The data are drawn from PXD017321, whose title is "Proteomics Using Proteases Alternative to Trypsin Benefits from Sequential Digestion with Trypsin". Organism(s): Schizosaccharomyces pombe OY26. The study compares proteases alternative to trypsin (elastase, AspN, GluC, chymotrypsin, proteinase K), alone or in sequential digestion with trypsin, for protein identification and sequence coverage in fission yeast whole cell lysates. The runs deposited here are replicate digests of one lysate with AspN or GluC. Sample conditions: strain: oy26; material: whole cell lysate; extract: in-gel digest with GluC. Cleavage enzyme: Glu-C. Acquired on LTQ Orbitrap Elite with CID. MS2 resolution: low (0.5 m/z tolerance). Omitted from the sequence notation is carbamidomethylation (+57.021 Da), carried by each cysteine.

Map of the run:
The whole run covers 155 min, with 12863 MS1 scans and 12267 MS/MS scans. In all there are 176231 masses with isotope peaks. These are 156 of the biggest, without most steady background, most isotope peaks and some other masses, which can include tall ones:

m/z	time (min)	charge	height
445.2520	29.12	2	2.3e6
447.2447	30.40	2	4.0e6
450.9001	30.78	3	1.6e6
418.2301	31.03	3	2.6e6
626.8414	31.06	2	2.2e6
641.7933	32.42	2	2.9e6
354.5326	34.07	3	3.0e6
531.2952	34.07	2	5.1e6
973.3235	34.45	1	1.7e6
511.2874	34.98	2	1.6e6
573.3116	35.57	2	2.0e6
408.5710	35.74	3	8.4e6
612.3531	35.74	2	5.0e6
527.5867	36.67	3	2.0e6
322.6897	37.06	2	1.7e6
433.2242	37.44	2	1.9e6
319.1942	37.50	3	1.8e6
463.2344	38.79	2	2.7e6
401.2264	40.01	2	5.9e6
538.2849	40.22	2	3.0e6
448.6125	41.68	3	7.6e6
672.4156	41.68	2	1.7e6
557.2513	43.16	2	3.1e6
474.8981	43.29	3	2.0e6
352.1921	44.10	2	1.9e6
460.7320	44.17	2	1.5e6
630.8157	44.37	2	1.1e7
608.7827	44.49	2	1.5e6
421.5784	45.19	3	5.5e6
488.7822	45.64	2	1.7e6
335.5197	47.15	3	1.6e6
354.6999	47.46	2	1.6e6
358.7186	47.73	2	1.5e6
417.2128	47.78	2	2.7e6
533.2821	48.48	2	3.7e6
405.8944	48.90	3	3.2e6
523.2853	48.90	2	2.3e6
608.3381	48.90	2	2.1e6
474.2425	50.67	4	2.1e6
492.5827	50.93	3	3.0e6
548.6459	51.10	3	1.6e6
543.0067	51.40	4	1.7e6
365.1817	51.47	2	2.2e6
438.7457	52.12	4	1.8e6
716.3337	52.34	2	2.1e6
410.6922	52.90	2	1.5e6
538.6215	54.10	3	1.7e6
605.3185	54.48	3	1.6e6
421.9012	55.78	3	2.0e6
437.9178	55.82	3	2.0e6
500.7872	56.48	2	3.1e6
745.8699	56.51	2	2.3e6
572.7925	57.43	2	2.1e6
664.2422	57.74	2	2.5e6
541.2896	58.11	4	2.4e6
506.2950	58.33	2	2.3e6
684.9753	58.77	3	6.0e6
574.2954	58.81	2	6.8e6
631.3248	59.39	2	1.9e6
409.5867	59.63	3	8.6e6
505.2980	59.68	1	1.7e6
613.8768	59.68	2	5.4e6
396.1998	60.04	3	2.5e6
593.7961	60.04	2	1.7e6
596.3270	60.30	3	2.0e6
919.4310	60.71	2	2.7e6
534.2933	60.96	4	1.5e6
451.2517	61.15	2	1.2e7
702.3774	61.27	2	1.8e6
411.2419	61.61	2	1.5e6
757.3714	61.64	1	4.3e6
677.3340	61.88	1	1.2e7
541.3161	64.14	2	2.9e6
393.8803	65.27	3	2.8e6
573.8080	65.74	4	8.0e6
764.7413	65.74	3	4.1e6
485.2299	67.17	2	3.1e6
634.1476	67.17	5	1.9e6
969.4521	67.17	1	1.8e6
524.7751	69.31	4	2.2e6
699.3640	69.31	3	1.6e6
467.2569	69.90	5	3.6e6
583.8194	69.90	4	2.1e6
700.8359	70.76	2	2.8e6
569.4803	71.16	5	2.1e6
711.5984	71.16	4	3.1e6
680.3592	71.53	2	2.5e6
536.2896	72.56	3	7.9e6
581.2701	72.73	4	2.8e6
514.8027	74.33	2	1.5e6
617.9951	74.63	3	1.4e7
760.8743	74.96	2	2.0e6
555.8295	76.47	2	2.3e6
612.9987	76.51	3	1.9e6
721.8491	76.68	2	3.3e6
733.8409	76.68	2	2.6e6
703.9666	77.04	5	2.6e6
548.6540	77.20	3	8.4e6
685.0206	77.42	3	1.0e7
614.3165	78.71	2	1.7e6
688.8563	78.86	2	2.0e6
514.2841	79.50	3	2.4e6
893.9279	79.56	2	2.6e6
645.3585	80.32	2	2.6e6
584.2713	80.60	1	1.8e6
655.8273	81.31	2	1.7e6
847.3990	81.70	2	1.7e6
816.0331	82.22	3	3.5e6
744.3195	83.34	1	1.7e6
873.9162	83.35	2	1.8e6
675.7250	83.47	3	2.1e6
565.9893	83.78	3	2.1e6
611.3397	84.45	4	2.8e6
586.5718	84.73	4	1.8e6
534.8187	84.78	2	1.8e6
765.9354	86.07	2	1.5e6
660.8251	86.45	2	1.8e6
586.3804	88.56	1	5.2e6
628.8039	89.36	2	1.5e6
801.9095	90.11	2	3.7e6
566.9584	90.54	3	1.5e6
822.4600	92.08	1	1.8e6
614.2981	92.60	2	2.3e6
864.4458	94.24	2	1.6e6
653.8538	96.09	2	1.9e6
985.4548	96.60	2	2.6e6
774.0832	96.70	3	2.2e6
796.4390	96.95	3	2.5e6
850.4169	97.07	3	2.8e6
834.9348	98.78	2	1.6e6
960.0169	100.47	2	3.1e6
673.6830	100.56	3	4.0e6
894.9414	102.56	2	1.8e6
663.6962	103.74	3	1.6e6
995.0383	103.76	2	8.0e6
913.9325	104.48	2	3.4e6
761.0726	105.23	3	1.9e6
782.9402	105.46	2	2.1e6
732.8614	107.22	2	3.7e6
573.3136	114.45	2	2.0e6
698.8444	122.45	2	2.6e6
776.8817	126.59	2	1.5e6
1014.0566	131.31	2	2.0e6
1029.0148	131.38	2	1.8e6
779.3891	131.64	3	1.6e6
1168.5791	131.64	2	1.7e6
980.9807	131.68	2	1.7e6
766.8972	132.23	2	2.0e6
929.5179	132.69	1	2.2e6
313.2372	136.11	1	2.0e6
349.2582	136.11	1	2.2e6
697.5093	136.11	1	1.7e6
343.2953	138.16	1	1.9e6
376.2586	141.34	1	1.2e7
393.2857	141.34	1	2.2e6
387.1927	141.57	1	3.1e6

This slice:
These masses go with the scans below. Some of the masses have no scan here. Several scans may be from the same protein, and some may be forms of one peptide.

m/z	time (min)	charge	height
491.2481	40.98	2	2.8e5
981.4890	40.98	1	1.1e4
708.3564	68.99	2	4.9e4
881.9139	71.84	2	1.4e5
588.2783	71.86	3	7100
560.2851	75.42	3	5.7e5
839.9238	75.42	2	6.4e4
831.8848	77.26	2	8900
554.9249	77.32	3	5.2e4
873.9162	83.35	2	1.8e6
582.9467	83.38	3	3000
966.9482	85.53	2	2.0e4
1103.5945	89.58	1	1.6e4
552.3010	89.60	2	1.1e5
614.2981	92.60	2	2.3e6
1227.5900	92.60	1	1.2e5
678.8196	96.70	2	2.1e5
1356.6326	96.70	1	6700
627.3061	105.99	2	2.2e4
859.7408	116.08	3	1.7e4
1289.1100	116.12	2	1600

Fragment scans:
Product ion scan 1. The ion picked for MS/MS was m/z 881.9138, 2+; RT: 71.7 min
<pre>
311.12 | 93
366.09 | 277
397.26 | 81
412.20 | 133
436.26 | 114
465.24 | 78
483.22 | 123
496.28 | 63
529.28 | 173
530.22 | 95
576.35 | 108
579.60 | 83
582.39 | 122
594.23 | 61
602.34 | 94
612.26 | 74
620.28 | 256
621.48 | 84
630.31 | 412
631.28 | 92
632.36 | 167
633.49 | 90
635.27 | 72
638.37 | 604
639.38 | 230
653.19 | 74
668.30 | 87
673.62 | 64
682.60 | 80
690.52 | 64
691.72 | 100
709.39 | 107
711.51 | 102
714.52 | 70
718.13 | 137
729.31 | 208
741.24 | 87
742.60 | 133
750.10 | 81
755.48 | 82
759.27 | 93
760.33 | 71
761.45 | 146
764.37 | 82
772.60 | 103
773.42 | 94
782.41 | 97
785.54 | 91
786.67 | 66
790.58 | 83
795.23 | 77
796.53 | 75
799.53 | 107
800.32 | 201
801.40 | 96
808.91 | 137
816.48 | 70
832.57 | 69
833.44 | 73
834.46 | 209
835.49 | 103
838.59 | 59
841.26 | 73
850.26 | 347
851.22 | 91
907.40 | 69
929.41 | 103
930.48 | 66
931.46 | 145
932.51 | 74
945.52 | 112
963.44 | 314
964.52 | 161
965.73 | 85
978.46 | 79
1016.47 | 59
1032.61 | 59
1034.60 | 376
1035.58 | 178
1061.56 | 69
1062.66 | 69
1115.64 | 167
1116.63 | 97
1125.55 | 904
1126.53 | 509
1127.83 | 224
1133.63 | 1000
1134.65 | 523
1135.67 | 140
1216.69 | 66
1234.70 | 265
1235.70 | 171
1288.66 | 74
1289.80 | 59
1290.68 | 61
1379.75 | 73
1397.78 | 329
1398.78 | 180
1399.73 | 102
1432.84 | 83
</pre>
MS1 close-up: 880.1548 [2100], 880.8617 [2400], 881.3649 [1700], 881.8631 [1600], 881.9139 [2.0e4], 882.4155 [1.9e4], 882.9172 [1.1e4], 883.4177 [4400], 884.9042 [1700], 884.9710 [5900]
Interpreted peaks:
- 366.09: y3 +M(ox)AE
- 529.28: y4 +Y
- 630.31: y5 +T
- 729.31: y6 +V
- 800.32: y7 +A
- 929.41: y8 +E
- 1125.55: y10 +PV
- 1288.66: y11 +Y
- 638.37: b6
- 834.46: b8 +PV
- 963.44: b9 +E
- 1034.60: b10 +A
- 1133.63: b11 +V
- 1234.70: b12 +T
- 1397.78: b13 +Y
- 612.26: y5-18
- 782.41: y7-18
- 620.28: b6-18
- 816.48: b8-18
- 945.52: b9-18
- 1016.47: b10-18
- 1115.64: b11-18
- 1216.69: b12-18
- 1379.75: b13-18
- 631.28: y5 M+1
- 639.38: b6 M+1
- 801.40: y7 M+1
- 835.49: b8 M+1
- 930.48: y8 M+1
- 964.52: b9 M+1
- 1035.58: b10 M+1
- 1126.53: y10 M+1
- 1134.65: b11 M+1
- 1235.70: b12 M+1
- 1289.80: y11 M+1
- 1398.78: b13 M+1
Putative peptide: TTKGSYPVEAVTYM(ox)AE
Certainty: firm
From: Pyruvate kinase (pyk1, Q10208)

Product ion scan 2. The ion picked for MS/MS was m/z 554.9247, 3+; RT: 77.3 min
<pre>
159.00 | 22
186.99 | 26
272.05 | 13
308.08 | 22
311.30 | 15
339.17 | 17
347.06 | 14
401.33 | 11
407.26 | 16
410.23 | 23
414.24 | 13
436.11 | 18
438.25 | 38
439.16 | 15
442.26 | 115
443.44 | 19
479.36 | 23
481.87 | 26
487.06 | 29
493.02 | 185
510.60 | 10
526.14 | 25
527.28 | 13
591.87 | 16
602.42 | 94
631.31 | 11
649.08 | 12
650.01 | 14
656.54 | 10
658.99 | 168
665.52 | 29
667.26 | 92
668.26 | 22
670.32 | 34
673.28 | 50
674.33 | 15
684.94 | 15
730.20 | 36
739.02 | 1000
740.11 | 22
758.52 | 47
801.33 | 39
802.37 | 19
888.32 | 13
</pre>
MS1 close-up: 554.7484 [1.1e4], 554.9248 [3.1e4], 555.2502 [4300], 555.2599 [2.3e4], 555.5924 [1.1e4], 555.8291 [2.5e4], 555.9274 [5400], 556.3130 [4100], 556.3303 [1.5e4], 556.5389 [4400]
Interpreted peaks:
- 673.28: y5
- 602.42: y9^2+
- 658.99: y10^2+ +I
- 739.02: y11^2+ +C
- 493.02: y11^3+
- 526.14: y12^3+ +V
- 186.99: b2 +SV
- 758.52: b12^2+
- 442.26: b4-18
- 159.00: a2
- 443.44: b4-18 M+1
- 674.33: y5 M+1
Putative peptide: SVCIDRCVSKYFE
Certainty: firm
From: Mitochondrial import inner membrane translocase subunit tim10 (tim10, Q9UTE9)

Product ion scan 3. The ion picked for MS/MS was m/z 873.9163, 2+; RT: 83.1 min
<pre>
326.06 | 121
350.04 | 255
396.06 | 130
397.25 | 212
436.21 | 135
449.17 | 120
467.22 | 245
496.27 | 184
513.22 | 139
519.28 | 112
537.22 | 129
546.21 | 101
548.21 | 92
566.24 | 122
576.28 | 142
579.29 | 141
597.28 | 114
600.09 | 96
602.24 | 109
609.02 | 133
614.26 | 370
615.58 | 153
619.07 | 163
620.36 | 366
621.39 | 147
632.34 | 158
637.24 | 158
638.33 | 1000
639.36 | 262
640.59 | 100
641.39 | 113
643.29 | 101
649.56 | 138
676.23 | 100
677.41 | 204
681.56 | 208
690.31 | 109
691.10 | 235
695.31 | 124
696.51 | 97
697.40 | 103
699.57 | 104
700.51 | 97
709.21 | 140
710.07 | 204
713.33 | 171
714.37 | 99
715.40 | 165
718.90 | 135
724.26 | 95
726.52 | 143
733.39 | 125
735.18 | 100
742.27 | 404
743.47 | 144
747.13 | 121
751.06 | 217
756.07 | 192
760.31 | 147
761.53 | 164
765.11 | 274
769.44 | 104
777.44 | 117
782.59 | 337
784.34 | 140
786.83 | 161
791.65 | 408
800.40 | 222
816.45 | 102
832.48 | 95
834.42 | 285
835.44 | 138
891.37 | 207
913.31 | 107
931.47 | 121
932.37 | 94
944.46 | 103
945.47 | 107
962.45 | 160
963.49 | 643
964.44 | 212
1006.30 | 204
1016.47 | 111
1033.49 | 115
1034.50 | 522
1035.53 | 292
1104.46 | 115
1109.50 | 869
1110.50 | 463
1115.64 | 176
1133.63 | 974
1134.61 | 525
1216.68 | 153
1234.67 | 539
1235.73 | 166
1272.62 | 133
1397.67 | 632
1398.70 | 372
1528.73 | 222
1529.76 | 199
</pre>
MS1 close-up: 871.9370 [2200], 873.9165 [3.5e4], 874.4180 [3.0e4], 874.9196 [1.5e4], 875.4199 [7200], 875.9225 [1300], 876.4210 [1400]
Relative to scan 1, this peptide measures about 16.00 Da lighter. Recurring here: scan 1's b6, b8, b9, b10, b11, b12 and b13. Shifted by that mass: scan 1's y3 to 350.04, y4 to 513.22, y5 to 614.26, y6 to 713.33, y7 to 784.34.
Interpreted peaks:
- 350.04: y3 +MAE
- 513.22: y4 +Y
- 614.26: y5 +T
- 713.33: y6 +V
- 784.34: y7 +A
- 913.31: y8 +E
- 1109.50: y10 +PV
- 1272.62: y11 +Y
- 638.33: b6
- 834.42: b8 +PV
- 963.49: b9 +E
- 1034.50: b10 +A
- 1133.63: b11 +V
- 1234.67: b12 +T
- 1397.67: b13 +Y
- 1528.73: b14 +M
- 695.31: y6-18
- 620.36: b6-18
- 816.45: b8-18
- 945.47: b9-18
- 1016.47: b10-18
- 1115.64: b11-18
- 1216.68: b12-18
- 621.39: b6-18 M+1
- 639.36: b6 M+1
- 714.37: y6 M+1
- 835.44: b8 M+1
- 964.44: b9 M+1
- 1035.53: b10 M+1
- 1110.50: y10 M+1
- 1134.61: b11 M+1
- 1235.73: b12 M+1
- 1398.70: b13 M+1
- 1529.76: b14 M+1
Putative peptide: TTKGSYPVEAVTYMAE
Certainty: firm
From: Pyruvate kinase (pyk1, Q10208)

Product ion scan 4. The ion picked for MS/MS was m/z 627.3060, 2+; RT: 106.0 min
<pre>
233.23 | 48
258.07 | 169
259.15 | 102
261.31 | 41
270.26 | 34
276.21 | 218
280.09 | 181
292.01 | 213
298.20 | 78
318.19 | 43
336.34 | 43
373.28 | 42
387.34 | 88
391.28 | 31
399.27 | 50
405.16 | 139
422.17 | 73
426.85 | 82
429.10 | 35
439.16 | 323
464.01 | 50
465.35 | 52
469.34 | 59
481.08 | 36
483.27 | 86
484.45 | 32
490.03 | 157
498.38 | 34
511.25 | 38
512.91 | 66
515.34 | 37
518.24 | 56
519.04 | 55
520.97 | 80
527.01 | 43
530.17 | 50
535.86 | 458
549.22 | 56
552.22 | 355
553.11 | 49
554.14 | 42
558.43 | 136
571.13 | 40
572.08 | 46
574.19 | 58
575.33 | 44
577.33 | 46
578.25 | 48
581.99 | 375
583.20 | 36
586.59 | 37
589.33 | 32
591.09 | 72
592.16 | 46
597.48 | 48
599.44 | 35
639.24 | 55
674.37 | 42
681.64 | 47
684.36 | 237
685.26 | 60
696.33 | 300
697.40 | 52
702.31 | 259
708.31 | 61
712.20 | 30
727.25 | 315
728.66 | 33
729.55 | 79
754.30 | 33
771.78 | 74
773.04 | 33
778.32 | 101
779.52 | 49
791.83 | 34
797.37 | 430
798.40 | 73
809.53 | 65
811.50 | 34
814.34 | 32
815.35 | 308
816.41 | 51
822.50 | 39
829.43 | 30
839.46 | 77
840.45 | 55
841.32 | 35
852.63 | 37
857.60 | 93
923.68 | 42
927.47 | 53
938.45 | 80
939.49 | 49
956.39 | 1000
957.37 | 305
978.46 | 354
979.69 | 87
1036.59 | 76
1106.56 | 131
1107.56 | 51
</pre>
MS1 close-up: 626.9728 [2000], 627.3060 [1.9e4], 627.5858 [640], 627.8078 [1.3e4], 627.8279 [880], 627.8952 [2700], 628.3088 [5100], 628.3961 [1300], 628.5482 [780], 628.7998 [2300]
Interpreted peaks:
- 276.21: y2 +QE
- 439.16: y3 +Y
- 552.22: y4 +L
- 639.24: y5 +S
- 696.33: y6 +G
- 956.39: y8 +PY
- 298.20: b3 +(+26)-ASI
- 702.31: b7
- 815.35: b8 +L
- 978.46: b9 +Y
- 1106.56: b10 +Q
- 258.07: y2-18
- 422.17: y3-17
- 938.45: y8-18
- 280.09: b3-18
- 684.36: b7-18
- 797.37: b8-18
- 270.26: a3
- 674.37: a7
- 553.11: y4 M+1
- 685.26: b7-18 M+1
- 697.40: y6 M+1
- 798.40: b8-18 M+1
- 816.41: b8 M+1
- 939.49: y8-18 M+1
- 957.37: y8 M+1
- 1107.56: b10 M+1
Putative peptide: (+26)-ASIPYGSLYQE
Certainty: fair
From: Pyruvate kinase (pyk1, Q10208), if the peptide is right

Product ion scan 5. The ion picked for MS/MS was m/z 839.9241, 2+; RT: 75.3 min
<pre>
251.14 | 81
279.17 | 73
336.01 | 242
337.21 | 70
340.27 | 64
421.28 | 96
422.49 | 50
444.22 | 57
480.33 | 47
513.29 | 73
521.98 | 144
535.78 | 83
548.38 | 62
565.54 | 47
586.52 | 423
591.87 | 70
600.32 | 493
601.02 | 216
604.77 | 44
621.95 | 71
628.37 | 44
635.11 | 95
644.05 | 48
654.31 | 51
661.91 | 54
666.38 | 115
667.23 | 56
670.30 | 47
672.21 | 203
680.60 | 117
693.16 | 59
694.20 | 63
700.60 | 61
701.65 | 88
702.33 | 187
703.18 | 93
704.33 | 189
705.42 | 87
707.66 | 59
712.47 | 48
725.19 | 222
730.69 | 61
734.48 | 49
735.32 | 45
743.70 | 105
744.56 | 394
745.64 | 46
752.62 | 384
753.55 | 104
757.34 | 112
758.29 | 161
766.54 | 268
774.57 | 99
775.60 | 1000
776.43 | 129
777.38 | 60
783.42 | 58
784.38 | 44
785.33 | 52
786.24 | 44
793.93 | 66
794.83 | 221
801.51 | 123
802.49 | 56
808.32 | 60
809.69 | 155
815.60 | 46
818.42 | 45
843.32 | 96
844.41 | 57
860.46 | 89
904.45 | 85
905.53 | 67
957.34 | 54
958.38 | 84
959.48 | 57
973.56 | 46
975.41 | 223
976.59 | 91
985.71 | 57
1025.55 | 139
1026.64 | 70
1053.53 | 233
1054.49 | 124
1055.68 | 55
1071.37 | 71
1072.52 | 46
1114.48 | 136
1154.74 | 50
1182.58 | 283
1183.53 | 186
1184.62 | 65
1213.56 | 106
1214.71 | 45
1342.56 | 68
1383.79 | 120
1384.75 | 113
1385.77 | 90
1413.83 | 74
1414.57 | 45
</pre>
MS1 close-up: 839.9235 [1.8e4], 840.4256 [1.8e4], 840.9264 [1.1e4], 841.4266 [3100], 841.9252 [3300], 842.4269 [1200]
Interpreted peaks:
- 975.41: y8
- 774.57: y13^2+
- 279.17: b2 +MF
- 336.01: b3 +G
- 548.38: b5 +LV
- 704.33: b6 +R
- 860.46: b7 +R
- 535.78: b9^2+ +PL
- 600.32: b10^2+ +E
- 766.54: b13^2+ +CAT
- 958.38: y8-17
- 1114.48: y9-17
- 1213.56: y10-17
- 843.32: b7-17
- 1053.53: b9-17
- 1182.58: b10-17
- 1342.56: b11-17
- 251.14: a2
- 421.28: a4
- 705.42: b6 M+1
- 844.41: b7-17 M+1
- 959.48: y8-17 M+1
- 976.59: y8 M+1
- 1054.49: b9-17 M+1
- 1183.53: b10-17 M+1
- 1214.71: y10-17 M+1
Putative peptide: MFGLVRRPLECATE
Certainty: firm
From: Pyruvate kinase (pyk1, Q10208)

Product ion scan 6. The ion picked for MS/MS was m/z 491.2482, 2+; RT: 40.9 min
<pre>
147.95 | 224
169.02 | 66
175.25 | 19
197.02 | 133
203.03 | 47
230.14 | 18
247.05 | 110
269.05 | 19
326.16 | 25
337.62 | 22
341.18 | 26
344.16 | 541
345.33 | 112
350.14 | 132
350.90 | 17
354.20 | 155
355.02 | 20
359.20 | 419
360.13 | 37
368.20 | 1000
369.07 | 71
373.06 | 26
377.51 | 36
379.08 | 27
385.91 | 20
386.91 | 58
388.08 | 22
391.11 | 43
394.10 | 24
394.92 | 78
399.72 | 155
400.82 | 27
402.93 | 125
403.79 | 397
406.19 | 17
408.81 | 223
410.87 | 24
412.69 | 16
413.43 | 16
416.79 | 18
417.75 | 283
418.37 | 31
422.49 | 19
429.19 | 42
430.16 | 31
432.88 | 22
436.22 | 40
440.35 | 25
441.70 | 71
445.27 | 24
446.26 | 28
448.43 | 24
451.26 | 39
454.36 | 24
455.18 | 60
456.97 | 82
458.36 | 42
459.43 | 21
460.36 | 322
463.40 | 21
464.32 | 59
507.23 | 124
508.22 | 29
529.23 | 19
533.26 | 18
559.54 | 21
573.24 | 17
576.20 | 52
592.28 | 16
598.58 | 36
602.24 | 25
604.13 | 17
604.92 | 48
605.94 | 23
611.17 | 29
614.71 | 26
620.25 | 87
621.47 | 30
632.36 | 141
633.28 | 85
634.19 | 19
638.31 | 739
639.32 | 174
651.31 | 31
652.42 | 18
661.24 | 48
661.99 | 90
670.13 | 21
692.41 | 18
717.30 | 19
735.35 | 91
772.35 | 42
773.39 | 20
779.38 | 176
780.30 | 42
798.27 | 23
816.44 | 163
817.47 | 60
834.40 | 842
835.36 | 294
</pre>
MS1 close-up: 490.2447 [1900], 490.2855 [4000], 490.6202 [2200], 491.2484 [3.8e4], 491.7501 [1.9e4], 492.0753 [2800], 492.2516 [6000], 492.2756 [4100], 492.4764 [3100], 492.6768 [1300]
Compared with scan 3, this peptide measures about 765.34 Da lighter. The peaks in common include that scan's b6 and b8. Shifted by that mass: scan 3's y8 to 147.95 (y1 here), y10 to 344.16 (y3 here), y11 to 507.23 (y4 here).
Interpreted peaks:
- 147.95: y1 +E
- 247.05: y2 +V
- 344.16: y3 +P
- 507.23: y4 +Y
- 651.31: y6 +GS
- 779.38: y7 +K
- 203.03: b2 +TT
- 638.31: b6
- 735.35: b7 +P
- 368.20: b7^2+
- 834.40: b8 +V
- 417.75: b8^2+
- 326.16: y3-18
- 620.25: b6-18
- 816.44: b8-18
- 508.22: y4 M+1
- 639.32: b6 M+1
- 780.30: y7 M+1
- 835.36: b8 M+1
Putative peptide: TTKGSYPVE
Certainty: firm
From: Pyruvate kinase (pyk1, Q10208)

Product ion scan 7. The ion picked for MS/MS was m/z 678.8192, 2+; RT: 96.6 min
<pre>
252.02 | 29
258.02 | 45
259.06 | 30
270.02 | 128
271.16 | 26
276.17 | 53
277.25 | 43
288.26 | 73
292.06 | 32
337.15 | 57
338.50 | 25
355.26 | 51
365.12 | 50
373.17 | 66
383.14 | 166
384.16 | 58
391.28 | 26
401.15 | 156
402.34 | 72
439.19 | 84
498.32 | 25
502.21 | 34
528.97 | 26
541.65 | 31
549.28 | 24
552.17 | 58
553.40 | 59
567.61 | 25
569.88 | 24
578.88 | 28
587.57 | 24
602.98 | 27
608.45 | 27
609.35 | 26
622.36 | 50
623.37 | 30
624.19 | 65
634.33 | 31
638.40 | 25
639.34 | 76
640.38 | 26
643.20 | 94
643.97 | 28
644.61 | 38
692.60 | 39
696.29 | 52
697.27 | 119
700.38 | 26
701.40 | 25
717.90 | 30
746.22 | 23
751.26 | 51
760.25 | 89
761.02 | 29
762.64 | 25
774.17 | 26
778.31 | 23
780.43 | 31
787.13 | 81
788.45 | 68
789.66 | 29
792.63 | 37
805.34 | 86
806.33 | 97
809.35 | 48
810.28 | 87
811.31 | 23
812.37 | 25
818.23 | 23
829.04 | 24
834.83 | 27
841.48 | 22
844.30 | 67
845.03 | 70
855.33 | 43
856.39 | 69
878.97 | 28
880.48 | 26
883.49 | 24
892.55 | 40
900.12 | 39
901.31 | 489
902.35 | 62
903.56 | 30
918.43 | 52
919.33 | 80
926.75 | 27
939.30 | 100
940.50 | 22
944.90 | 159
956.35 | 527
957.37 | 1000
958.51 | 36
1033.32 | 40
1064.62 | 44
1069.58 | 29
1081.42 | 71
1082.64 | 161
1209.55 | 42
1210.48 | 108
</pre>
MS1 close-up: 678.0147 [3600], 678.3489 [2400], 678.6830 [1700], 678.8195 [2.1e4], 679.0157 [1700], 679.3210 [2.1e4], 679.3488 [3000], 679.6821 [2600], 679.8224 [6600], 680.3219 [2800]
Interpreted peaks:
- 276.17: y2 +QE
- 439.19: y3 +Y
- 552.17: y4 +L
- 639.34: y5 +S
- 696.29: y6 +G
- 956.35: y8 +PY
- 1069.58: y9 +I
- 401.15: b4
- 498.32: b5 +P
- 805.34: b8 +YGS
- 918.43: b9 +L
- 1081.42: b10 +Y
- 939.30: y8-17
- 1210.48: y11-17
- 270.02: b3-18
- 383.14: b4-18
- 643.20: b6-18
- 700.38: b7-18
- 373.17: a4
- 384.16: b4-18 M+1
- 640.38: y5 M+1
- 940.50: y8-17 M+1
Putative peptide: EASIPYGSLYQE
Certainty: firm
From: Pyruvate kinase (pyk1, Q10208)

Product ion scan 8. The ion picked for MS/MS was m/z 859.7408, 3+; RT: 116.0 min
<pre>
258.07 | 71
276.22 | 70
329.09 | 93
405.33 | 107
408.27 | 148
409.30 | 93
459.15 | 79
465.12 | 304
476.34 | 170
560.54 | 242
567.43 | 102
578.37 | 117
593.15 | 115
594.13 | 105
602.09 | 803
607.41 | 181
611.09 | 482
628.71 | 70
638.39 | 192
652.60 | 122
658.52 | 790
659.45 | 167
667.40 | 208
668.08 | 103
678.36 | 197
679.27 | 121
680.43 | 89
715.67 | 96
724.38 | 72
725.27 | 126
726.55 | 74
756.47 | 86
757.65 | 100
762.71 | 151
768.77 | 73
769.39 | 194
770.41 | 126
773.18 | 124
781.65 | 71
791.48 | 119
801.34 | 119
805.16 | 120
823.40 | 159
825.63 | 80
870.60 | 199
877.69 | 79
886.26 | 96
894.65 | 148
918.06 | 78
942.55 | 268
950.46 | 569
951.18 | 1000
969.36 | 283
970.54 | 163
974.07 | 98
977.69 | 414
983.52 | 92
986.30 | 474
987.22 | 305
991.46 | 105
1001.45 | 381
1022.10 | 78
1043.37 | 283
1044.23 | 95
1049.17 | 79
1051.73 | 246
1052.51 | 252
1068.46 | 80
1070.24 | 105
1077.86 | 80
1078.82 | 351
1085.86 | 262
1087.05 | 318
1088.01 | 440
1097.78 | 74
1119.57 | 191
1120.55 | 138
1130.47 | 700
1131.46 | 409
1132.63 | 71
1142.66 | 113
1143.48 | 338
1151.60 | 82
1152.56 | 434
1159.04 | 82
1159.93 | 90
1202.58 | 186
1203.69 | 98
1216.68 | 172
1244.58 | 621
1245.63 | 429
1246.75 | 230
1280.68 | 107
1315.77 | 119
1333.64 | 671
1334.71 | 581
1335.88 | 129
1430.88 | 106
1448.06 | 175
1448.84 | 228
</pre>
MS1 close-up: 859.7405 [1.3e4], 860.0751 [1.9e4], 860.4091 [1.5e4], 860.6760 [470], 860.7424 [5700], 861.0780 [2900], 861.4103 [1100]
Interpreted peaks:
- 276.22: y2 +QE
- 405.33: y3 +E
- 476.34: y4 +A
- 678.36: y6 +AM
- 791.48: y7 +I
- 1130.47: y10 +PQN
- 1244.58: y11 +N
- 1085.86: y20^2+
- 1159.04: y21^2+ +F
- 408.27: b3 +(ac)-SMF
- 465.12: b4 +G
- 578.37: b5 +I
- 991.46: b9
- 1119.57: b10 +Q
- 560.54: b10^2+
- 611.09: b11^2+ +T
- 1333.64: b12 +I
- 667.40: b12^2+
- 724.38: b13^2+ +N
- 950.46: b17^2+
- 986.30: b18^2+ +A
- 1051.73: b19^2+ +M
- 1087.05: b20^2+ +A
- 1151.60: b21^2+ +E
- 258.07: y2-18
- 459.15: y4-17
- 1202.58: b11-18
- 658.52: b12-18^2+
- 1142.66: b21-18^2+
- 773.18: b14^2+ or y7-18
- 1120.55: b10 M+1
- 1131.46: y10 M+1
- 1203.69: b11-18 M+1
- 1245.63: y11 M+1
- 1334.71: b12 M+1
Putative peptide: (ac)-SMFGIGKNNQTINPQNIAMAEQE
Certainty: firm
From: Mitochondrial import inner membrane translocase subunit tim10 (tim10, Q9UTE9)

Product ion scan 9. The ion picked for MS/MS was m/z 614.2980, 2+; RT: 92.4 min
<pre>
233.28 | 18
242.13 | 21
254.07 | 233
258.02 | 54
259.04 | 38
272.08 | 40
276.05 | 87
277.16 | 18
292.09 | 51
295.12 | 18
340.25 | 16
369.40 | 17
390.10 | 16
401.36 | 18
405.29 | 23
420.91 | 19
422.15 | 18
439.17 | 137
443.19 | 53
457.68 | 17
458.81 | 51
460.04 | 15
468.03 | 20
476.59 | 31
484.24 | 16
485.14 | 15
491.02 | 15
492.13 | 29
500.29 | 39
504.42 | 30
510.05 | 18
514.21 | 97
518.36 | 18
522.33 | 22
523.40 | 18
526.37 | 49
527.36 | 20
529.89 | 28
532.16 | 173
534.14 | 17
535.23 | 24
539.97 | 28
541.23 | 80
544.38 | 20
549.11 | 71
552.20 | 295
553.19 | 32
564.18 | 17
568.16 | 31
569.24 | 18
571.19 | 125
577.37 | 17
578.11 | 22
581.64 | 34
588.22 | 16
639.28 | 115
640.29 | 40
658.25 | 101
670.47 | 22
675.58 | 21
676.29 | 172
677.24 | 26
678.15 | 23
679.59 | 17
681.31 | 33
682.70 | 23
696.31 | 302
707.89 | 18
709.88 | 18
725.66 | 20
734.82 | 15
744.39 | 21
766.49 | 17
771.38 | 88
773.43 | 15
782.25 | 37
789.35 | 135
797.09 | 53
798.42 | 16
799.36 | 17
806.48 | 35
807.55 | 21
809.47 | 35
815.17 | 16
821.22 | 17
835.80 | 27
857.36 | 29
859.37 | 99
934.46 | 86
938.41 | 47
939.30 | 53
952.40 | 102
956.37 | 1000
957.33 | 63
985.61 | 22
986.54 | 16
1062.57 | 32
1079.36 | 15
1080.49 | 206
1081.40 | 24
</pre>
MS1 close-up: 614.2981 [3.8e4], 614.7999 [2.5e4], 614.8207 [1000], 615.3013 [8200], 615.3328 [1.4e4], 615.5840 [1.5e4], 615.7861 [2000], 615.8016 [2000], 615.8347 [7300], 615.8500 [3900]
Compared with scan 7, the neutral mass is about 129.04 Da lighter. Recurring here: scan 7's y2, y3, y4, y5, y6 and y8. Moved by the same mass: scan 7's b4 to 272.08 (b3 here), b8 to 676.29 (b7 here), b9 to 789.35 (b8 here), b10 to 952.40 (b9 here).
Interpreted peaks:
- 276.05: y2 +QE
- 439.17: y3 +Y
- 552.20: y4 +L
- 639.28: y5 +S
- 696.31: y6 +G
- 859.37: y7 +Y
- 956.37: y8 +P
- 272.08: b3 +ASI
- 532.16: b5 +PY
- 676.29: b7 +GS
- 789.35: b8 +L
- 952.40: b9 +Y
- 1080.49: b10 +Q
- 258.02: y2-18
- 535.23: y4-17
- 938.41: y8-18
- 254.07: b3-18
- 514.21: b5-18
- 571.19: b6-18
- 658.25: b7-18
- 771.38: b8-18
- 934.46: b9-18
- 1062.57: b10-18
- 553.19: y4 M+1
- 640.29: y5 M+1
- 677.24: b7 M+1
- 957.33: y8 M+1
- 1081.40: b10 M+1
Putative peptide: ASIPYGSLYQE
Certainty: firm
From: Pyruvate kinase (pyk1, Q10208)

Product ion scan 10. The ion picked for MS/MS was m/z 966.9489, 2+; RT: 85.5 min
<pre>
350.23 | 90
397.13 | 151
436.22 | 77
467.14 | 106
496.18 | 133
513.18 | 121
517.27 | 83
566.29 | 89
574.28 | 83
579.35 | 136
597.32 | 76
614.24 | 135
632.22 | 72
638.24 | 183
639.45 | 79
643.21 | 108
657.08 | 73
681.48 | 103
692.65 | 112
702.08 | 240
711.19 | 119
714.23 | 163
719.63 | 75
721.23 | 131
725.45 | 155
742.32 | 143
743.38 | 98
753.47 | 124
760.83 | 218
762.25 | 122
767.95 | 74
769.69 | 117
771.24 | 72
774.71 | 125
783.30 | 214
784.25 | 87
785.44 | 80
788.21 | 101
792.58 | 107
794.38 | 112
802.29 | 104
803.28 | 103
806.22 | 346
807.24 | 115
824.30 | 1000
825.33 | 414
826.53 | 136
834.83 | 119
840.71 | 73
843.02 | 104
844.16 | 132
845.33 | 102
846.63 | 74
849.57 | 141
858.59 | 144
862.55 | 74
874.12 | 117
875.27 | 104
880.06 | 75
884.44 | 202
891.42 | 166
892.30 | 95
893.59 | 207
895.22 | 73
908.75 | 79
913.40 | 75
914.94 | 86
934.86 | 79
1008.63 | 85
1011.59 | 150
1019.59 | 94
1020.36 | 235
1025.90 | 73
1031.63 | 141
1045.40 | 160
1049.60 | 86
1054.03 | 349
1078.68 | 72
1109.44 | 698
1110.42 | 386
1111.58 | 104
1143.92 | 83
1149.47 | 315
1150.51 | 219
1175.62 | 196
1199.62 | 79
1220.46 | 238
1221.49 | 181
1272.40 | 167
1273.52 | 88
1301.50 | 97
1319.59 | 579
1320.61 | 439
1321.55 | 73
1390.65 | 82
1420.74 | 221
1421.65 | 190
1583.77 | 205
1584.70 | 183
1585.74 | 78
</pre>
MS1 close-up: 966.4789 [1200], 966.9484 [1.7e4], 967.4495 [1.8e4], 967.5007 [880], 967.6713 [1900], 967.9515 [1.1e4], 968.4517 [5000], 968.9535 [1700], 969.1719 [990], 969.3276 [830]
Compared with scan 3, this peptide measures about 186.07 Da heavier. Recurring here: scan 3's y4, y5, y7, y8, y10 and y11. Moved by the same mass: that scan's b6 to 824.30 (b8 here), b8 to 1020.36 (b10 here), b9 to 1149.47 (b11 here), b10 to 1220.46 (b12 here), b11 to 1319.59 (b13 here).
Interpreted peaks:
- 513.18: y4
- 614.24: y5 +T
- 784.25: y7 +AV
- 913.40: y8 +E
- 1109.44: y10 +PV
- 1272.40: y11 +Y
- 517.27: b5
- 574.28: b6 +G
- 824.30: b8 +SY
- 1020.36: b10 +PV
- 1149.47: b11 +E
- 1220.46: b12 +A
- 1319.59: b13 +V
- 1420.74: b14 +T
- 1583.77: b15 +Y
- 895.22: y8-18
- 643.21: b7-18
- 806.22: b8-18
- 1301.50: b13-18
- 825.33: b8 M+1
- 1110.42: y10 M+1
- 1150.51: b11 M+1
- 1221.49: b12 M+1
- 1273.52: y11 M+1
- 1320.61: b13 M+1
- 1421.65: b14 M+1
- 1584.70: b15 M+1
Putative peptide: GETTKGSYPVEAVTYMAE
Certainty: firm
From: Pyruvate kinase (pyk1, Q10208)

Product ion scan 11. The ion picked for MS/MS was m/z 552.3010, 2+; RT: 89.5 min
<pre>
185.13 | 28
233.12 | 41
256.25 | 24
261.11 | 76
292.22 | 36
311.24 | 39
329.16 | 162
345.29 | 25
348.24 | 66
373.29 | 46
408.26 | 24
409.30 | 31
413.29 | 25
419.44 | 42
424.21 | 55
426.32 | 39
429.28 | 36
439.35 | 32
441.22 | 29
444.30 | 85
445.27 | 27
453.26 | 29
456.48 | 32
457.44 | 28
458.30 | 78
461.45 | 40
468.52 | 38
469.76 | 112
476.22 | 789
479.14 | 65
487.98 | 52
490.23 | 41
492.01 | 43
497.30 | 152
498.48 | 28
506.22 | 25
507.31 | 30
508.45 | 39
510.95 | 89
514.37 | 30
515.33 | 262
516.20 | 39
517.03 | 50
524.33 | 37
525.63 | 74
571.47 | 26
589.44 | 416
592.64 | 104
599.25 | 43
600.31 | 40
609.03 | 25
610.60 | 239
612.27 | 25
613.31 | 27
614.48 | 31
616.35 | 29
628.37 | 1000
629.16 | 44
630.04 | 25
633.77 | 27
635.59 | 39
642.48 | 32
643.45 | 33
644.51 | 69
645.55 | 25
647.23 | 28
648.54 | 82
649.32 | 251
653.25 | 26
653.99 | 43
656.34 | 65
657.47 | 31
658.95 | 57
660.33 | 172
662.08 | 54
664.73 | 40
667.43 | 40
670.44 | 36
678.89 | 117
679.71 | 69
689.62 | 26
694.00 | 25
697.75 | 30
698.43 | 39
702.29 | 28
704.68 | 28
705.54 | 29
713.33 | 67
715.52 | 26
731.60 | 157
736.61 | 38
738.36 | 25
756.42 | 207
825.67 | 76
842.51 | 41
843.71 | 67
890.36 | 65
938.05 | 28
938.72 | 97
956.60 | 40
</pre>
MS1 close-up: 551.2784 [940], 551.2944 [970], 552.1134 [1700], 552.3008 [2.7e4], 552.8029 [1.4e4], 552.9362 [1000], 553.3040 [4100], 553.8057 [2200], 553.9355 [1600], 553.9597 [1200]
Interpreted peaks:
- 261.11: y2 +IE
- 348.24: y3 +S
- 476.22: y5 +GA
- 589.44: y6 +I
- 660.33: y7 +A
- 731.60: y8 +A
- 373.29: b4
- 444.30: b5 +A
- 515.33: b6 +A
- 628.37: b7 +I
- 756.42: b9 +GA
- 956.60: b11 +SI
- 185.13: b2-18
- 256.25: b3-18
- 426.32: b5-18
- 497.30: b6-18
- 667.43: b8-18
- 445.27: b5 M+1
- 498.48: b6-18 M+1
- 516.20: b6 M+1
Putative peptide: TTAVAAIGASIE
Certainty: firm
From: Pyruvate kinase (pyk1, Q10208)

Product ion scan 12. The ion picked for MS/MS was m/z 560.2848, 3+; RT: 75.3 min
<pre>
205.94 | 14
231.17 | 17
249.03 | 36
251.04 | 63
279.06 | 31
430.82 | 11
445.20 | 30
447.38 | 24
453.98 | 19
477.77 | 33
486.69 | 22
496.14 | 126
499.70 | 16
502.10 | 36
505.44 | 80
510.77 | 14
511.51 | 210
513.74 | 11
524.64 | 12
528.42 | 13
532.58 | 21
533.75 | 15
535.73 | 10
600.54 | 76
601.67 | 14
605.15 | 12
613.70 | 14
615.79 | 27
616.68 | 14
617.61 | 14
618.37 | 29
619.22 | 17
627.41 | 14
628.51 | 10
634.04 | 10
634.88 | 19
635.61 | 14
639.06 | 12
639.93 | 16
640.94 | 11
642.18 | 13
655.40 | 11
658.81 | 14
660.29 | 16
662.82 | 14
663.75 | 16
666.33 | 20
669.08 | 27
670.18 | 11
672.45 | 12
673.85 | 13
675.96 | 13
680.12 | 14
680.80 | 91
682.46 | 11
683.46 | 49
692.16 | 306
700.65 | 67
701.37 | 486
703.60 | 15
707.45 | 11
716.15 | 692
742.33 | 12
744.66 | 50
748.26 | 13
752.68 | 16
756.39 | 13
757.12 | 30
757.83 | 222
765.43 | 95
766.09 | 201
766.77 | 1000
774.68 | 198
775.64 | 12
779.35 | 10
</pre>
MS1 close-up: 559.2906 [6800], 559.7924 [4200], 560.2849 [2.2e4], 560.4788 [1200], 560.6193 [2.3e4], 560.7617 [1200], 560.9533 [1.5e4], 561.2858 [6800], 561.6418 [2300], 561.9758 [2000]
Same neutral mass as scan 5, at another charge and at about the same time. Recurring here: that scan's b2, b10^2+, b13^2+ and y13^2+.
Interpreted peaks:
- 249.03: y2 +TE
- 615.79: y10^2+
- 774.68: y13^2+ +FGL
- 279.06: b2 +MF
- 600.54: b10^2+
- 680.80: b11^2+ +C
- 716.15: b12^2+ +A
- 766.77: b13^2+ +T
- 511.51: b13^3+
- 765.43: y13-18^2+
- 251.04: a2
- 757.83: b13-17^2+ or b13-18^2+
Putative peptide: MFGLVRRPLECATE
Certainty: firm
From: Pyruvate kinase (pyk1, Q10208)

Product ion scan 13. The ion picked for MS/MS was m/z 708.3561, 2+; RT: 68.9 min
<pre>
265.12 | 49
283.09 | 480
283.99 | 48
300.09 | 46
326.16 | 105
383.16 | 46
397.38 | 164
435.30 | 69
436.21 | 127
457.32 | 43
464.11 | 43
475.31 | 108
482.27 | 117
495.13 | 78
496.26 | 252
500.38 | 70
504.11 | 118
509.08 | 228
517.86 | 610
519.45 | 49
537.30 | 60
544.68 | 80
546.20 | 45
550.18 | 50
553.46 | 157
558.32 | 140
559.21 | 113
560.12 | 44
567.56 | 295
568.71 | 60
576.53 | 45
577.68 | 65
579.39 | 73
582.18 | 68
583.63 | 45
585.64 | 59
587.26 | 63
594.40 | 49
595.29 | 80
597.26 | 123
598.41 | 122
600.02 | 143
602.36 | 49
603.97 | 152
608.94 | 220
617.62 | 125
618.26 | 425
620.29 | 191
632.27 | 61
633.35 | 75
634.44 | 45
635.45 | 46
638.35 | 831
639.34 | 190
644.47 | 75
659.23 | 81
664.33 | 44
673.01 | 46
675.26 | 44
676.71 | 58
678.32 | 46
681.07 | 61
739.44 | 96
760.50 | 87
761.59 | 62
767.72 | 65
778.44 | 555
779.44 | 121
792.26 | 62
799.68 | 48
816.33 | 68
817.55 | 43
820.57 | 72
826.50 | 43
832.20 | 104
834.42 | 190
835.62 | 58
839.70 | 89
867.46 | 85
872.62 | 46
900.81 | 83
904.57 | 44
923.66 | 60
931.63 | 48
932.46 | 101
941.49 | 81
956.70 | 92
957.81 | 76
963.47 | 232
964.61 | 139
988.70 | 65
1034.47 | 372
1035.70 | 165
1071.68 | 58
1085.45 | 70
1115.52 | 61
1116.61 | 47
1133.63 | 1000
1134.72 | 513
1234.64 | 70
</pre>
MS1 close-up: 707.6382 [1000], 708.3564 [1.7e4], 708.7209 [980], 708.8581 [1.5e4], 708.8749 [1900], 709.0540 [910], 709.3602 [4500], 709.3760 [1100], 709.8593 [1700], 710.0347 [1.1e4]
Relative to scan 3, this peptide measures about 331.12 Da lighter. Shared peaks include that scan's b6, b8, b9, b10, b11 and b12. Moved by the same mass: that scan's y5 to 283.09 (y2 here), y8 to 582.18 (y5 here), y10 to 778.44 (y7 here), y11 to 941.49 (y8 here).
Interpreted peaks:
- 283.09: y2 +TY
- 582.18: y5 +EAV
- 778.44: y7 +PV
- 941.49: y8 +Y
- 1085.45: y10 +GS
- 475.31: b5
- 638.35: b6 +Y
- 834.42: b8 +PV
- 963.47: b9 +E
- 482.27: b9^2+
- 1034.47: b10 +A
- 517.86: b10^2+
- 1133.63: b11 +V
- 1234.64: b12 +T
- 265.12: y2-18
- 435.30: y4-18
- 436.21: y4-17
- 457.32: b5-18
- 620.29: b6-18
- 816.33: b8-18
- 1115.52: b11-18
- 639.34: b6 M+1
- 779.44: y7 M+1
- 964.61: b9 M+1
- 1134.72: b11 M+1
Putative peptide: TTKGSYPVEAVTY
Certainty: firm
From: Pyruvate kinase (pyk1, Q10208)

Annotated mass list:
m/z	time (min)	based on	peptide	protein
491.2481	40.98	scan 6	TTKGSYPVE	pyk1
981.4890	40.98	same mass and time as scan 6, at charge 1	TTKGSYPVE	pyk1
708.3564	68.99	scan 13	TTKGSYPVEAVTY	pyk1
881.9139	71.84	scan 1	TTKGSYPVEAVTYM(ox)AE	pyk1
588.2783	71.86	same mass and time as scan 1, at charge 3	TTKGSYPVEAVTYM(ox)AE	pyk1
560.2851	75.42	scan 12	MFGLVRRPLECATE	pyk1
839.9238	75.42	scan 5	MFGLVRRPLECATE	pyk1
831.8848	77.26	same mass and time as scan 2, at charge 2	SVCIDRCVSKYFE	tim10
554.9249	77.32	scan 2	SVCIDRCVSKYFE	tim10
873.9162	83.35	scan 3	TTKGSYPVEAVTYMAE	pyk1
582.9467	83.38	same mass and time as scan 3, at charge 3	TTKGSYPVEAVTYMAE	pyk1
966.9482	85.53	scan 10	GETTKGSYPVEAVTYMAE	pyk1
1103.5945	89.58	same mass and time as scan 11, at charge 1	TTAVAAIGASIE	pyk1
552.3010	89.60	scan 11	TTAVAAIGASIE	pyk1
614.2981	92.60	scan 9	ASIPYGSLYQE	pyk1
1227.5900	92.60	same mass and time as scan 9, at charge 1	ASIPYGSLYQE	pyk1
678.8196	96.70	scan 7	EASIPYGSLYQE	pyk1
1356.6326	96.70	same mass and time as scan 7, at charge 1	EASIPYGSLYQE	pyk1
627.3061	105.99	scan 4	(+26)-ASIPYGSLYQE (uncertain)	pyk1, if the peptide is right
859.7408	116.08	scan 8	(ac)-SMFGIGKNNQTINPQNIAMAEQE	tim10
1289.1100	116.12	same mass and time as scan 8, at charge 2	(ac)-SMFGIGKNNQTINPQNIAMAEQE	tim10

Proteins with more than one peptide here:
- Scans 1, 3, 5, 6, 7, 9, 10, 11, 12 and 13: 8 peptides of Pyruvate kinase (pyk1, Q10208). These scans cover residues 340-357 and 363-400 of its 509 residues. Scan 4 may belong here too.
- Scans 2 and 8: 2 peptides of Mitochondrial import inner membrane translocase subunit tim10 (tim10, Q9UTE9). These scans cover residues 2-24 and 58-70 of its 89 residues.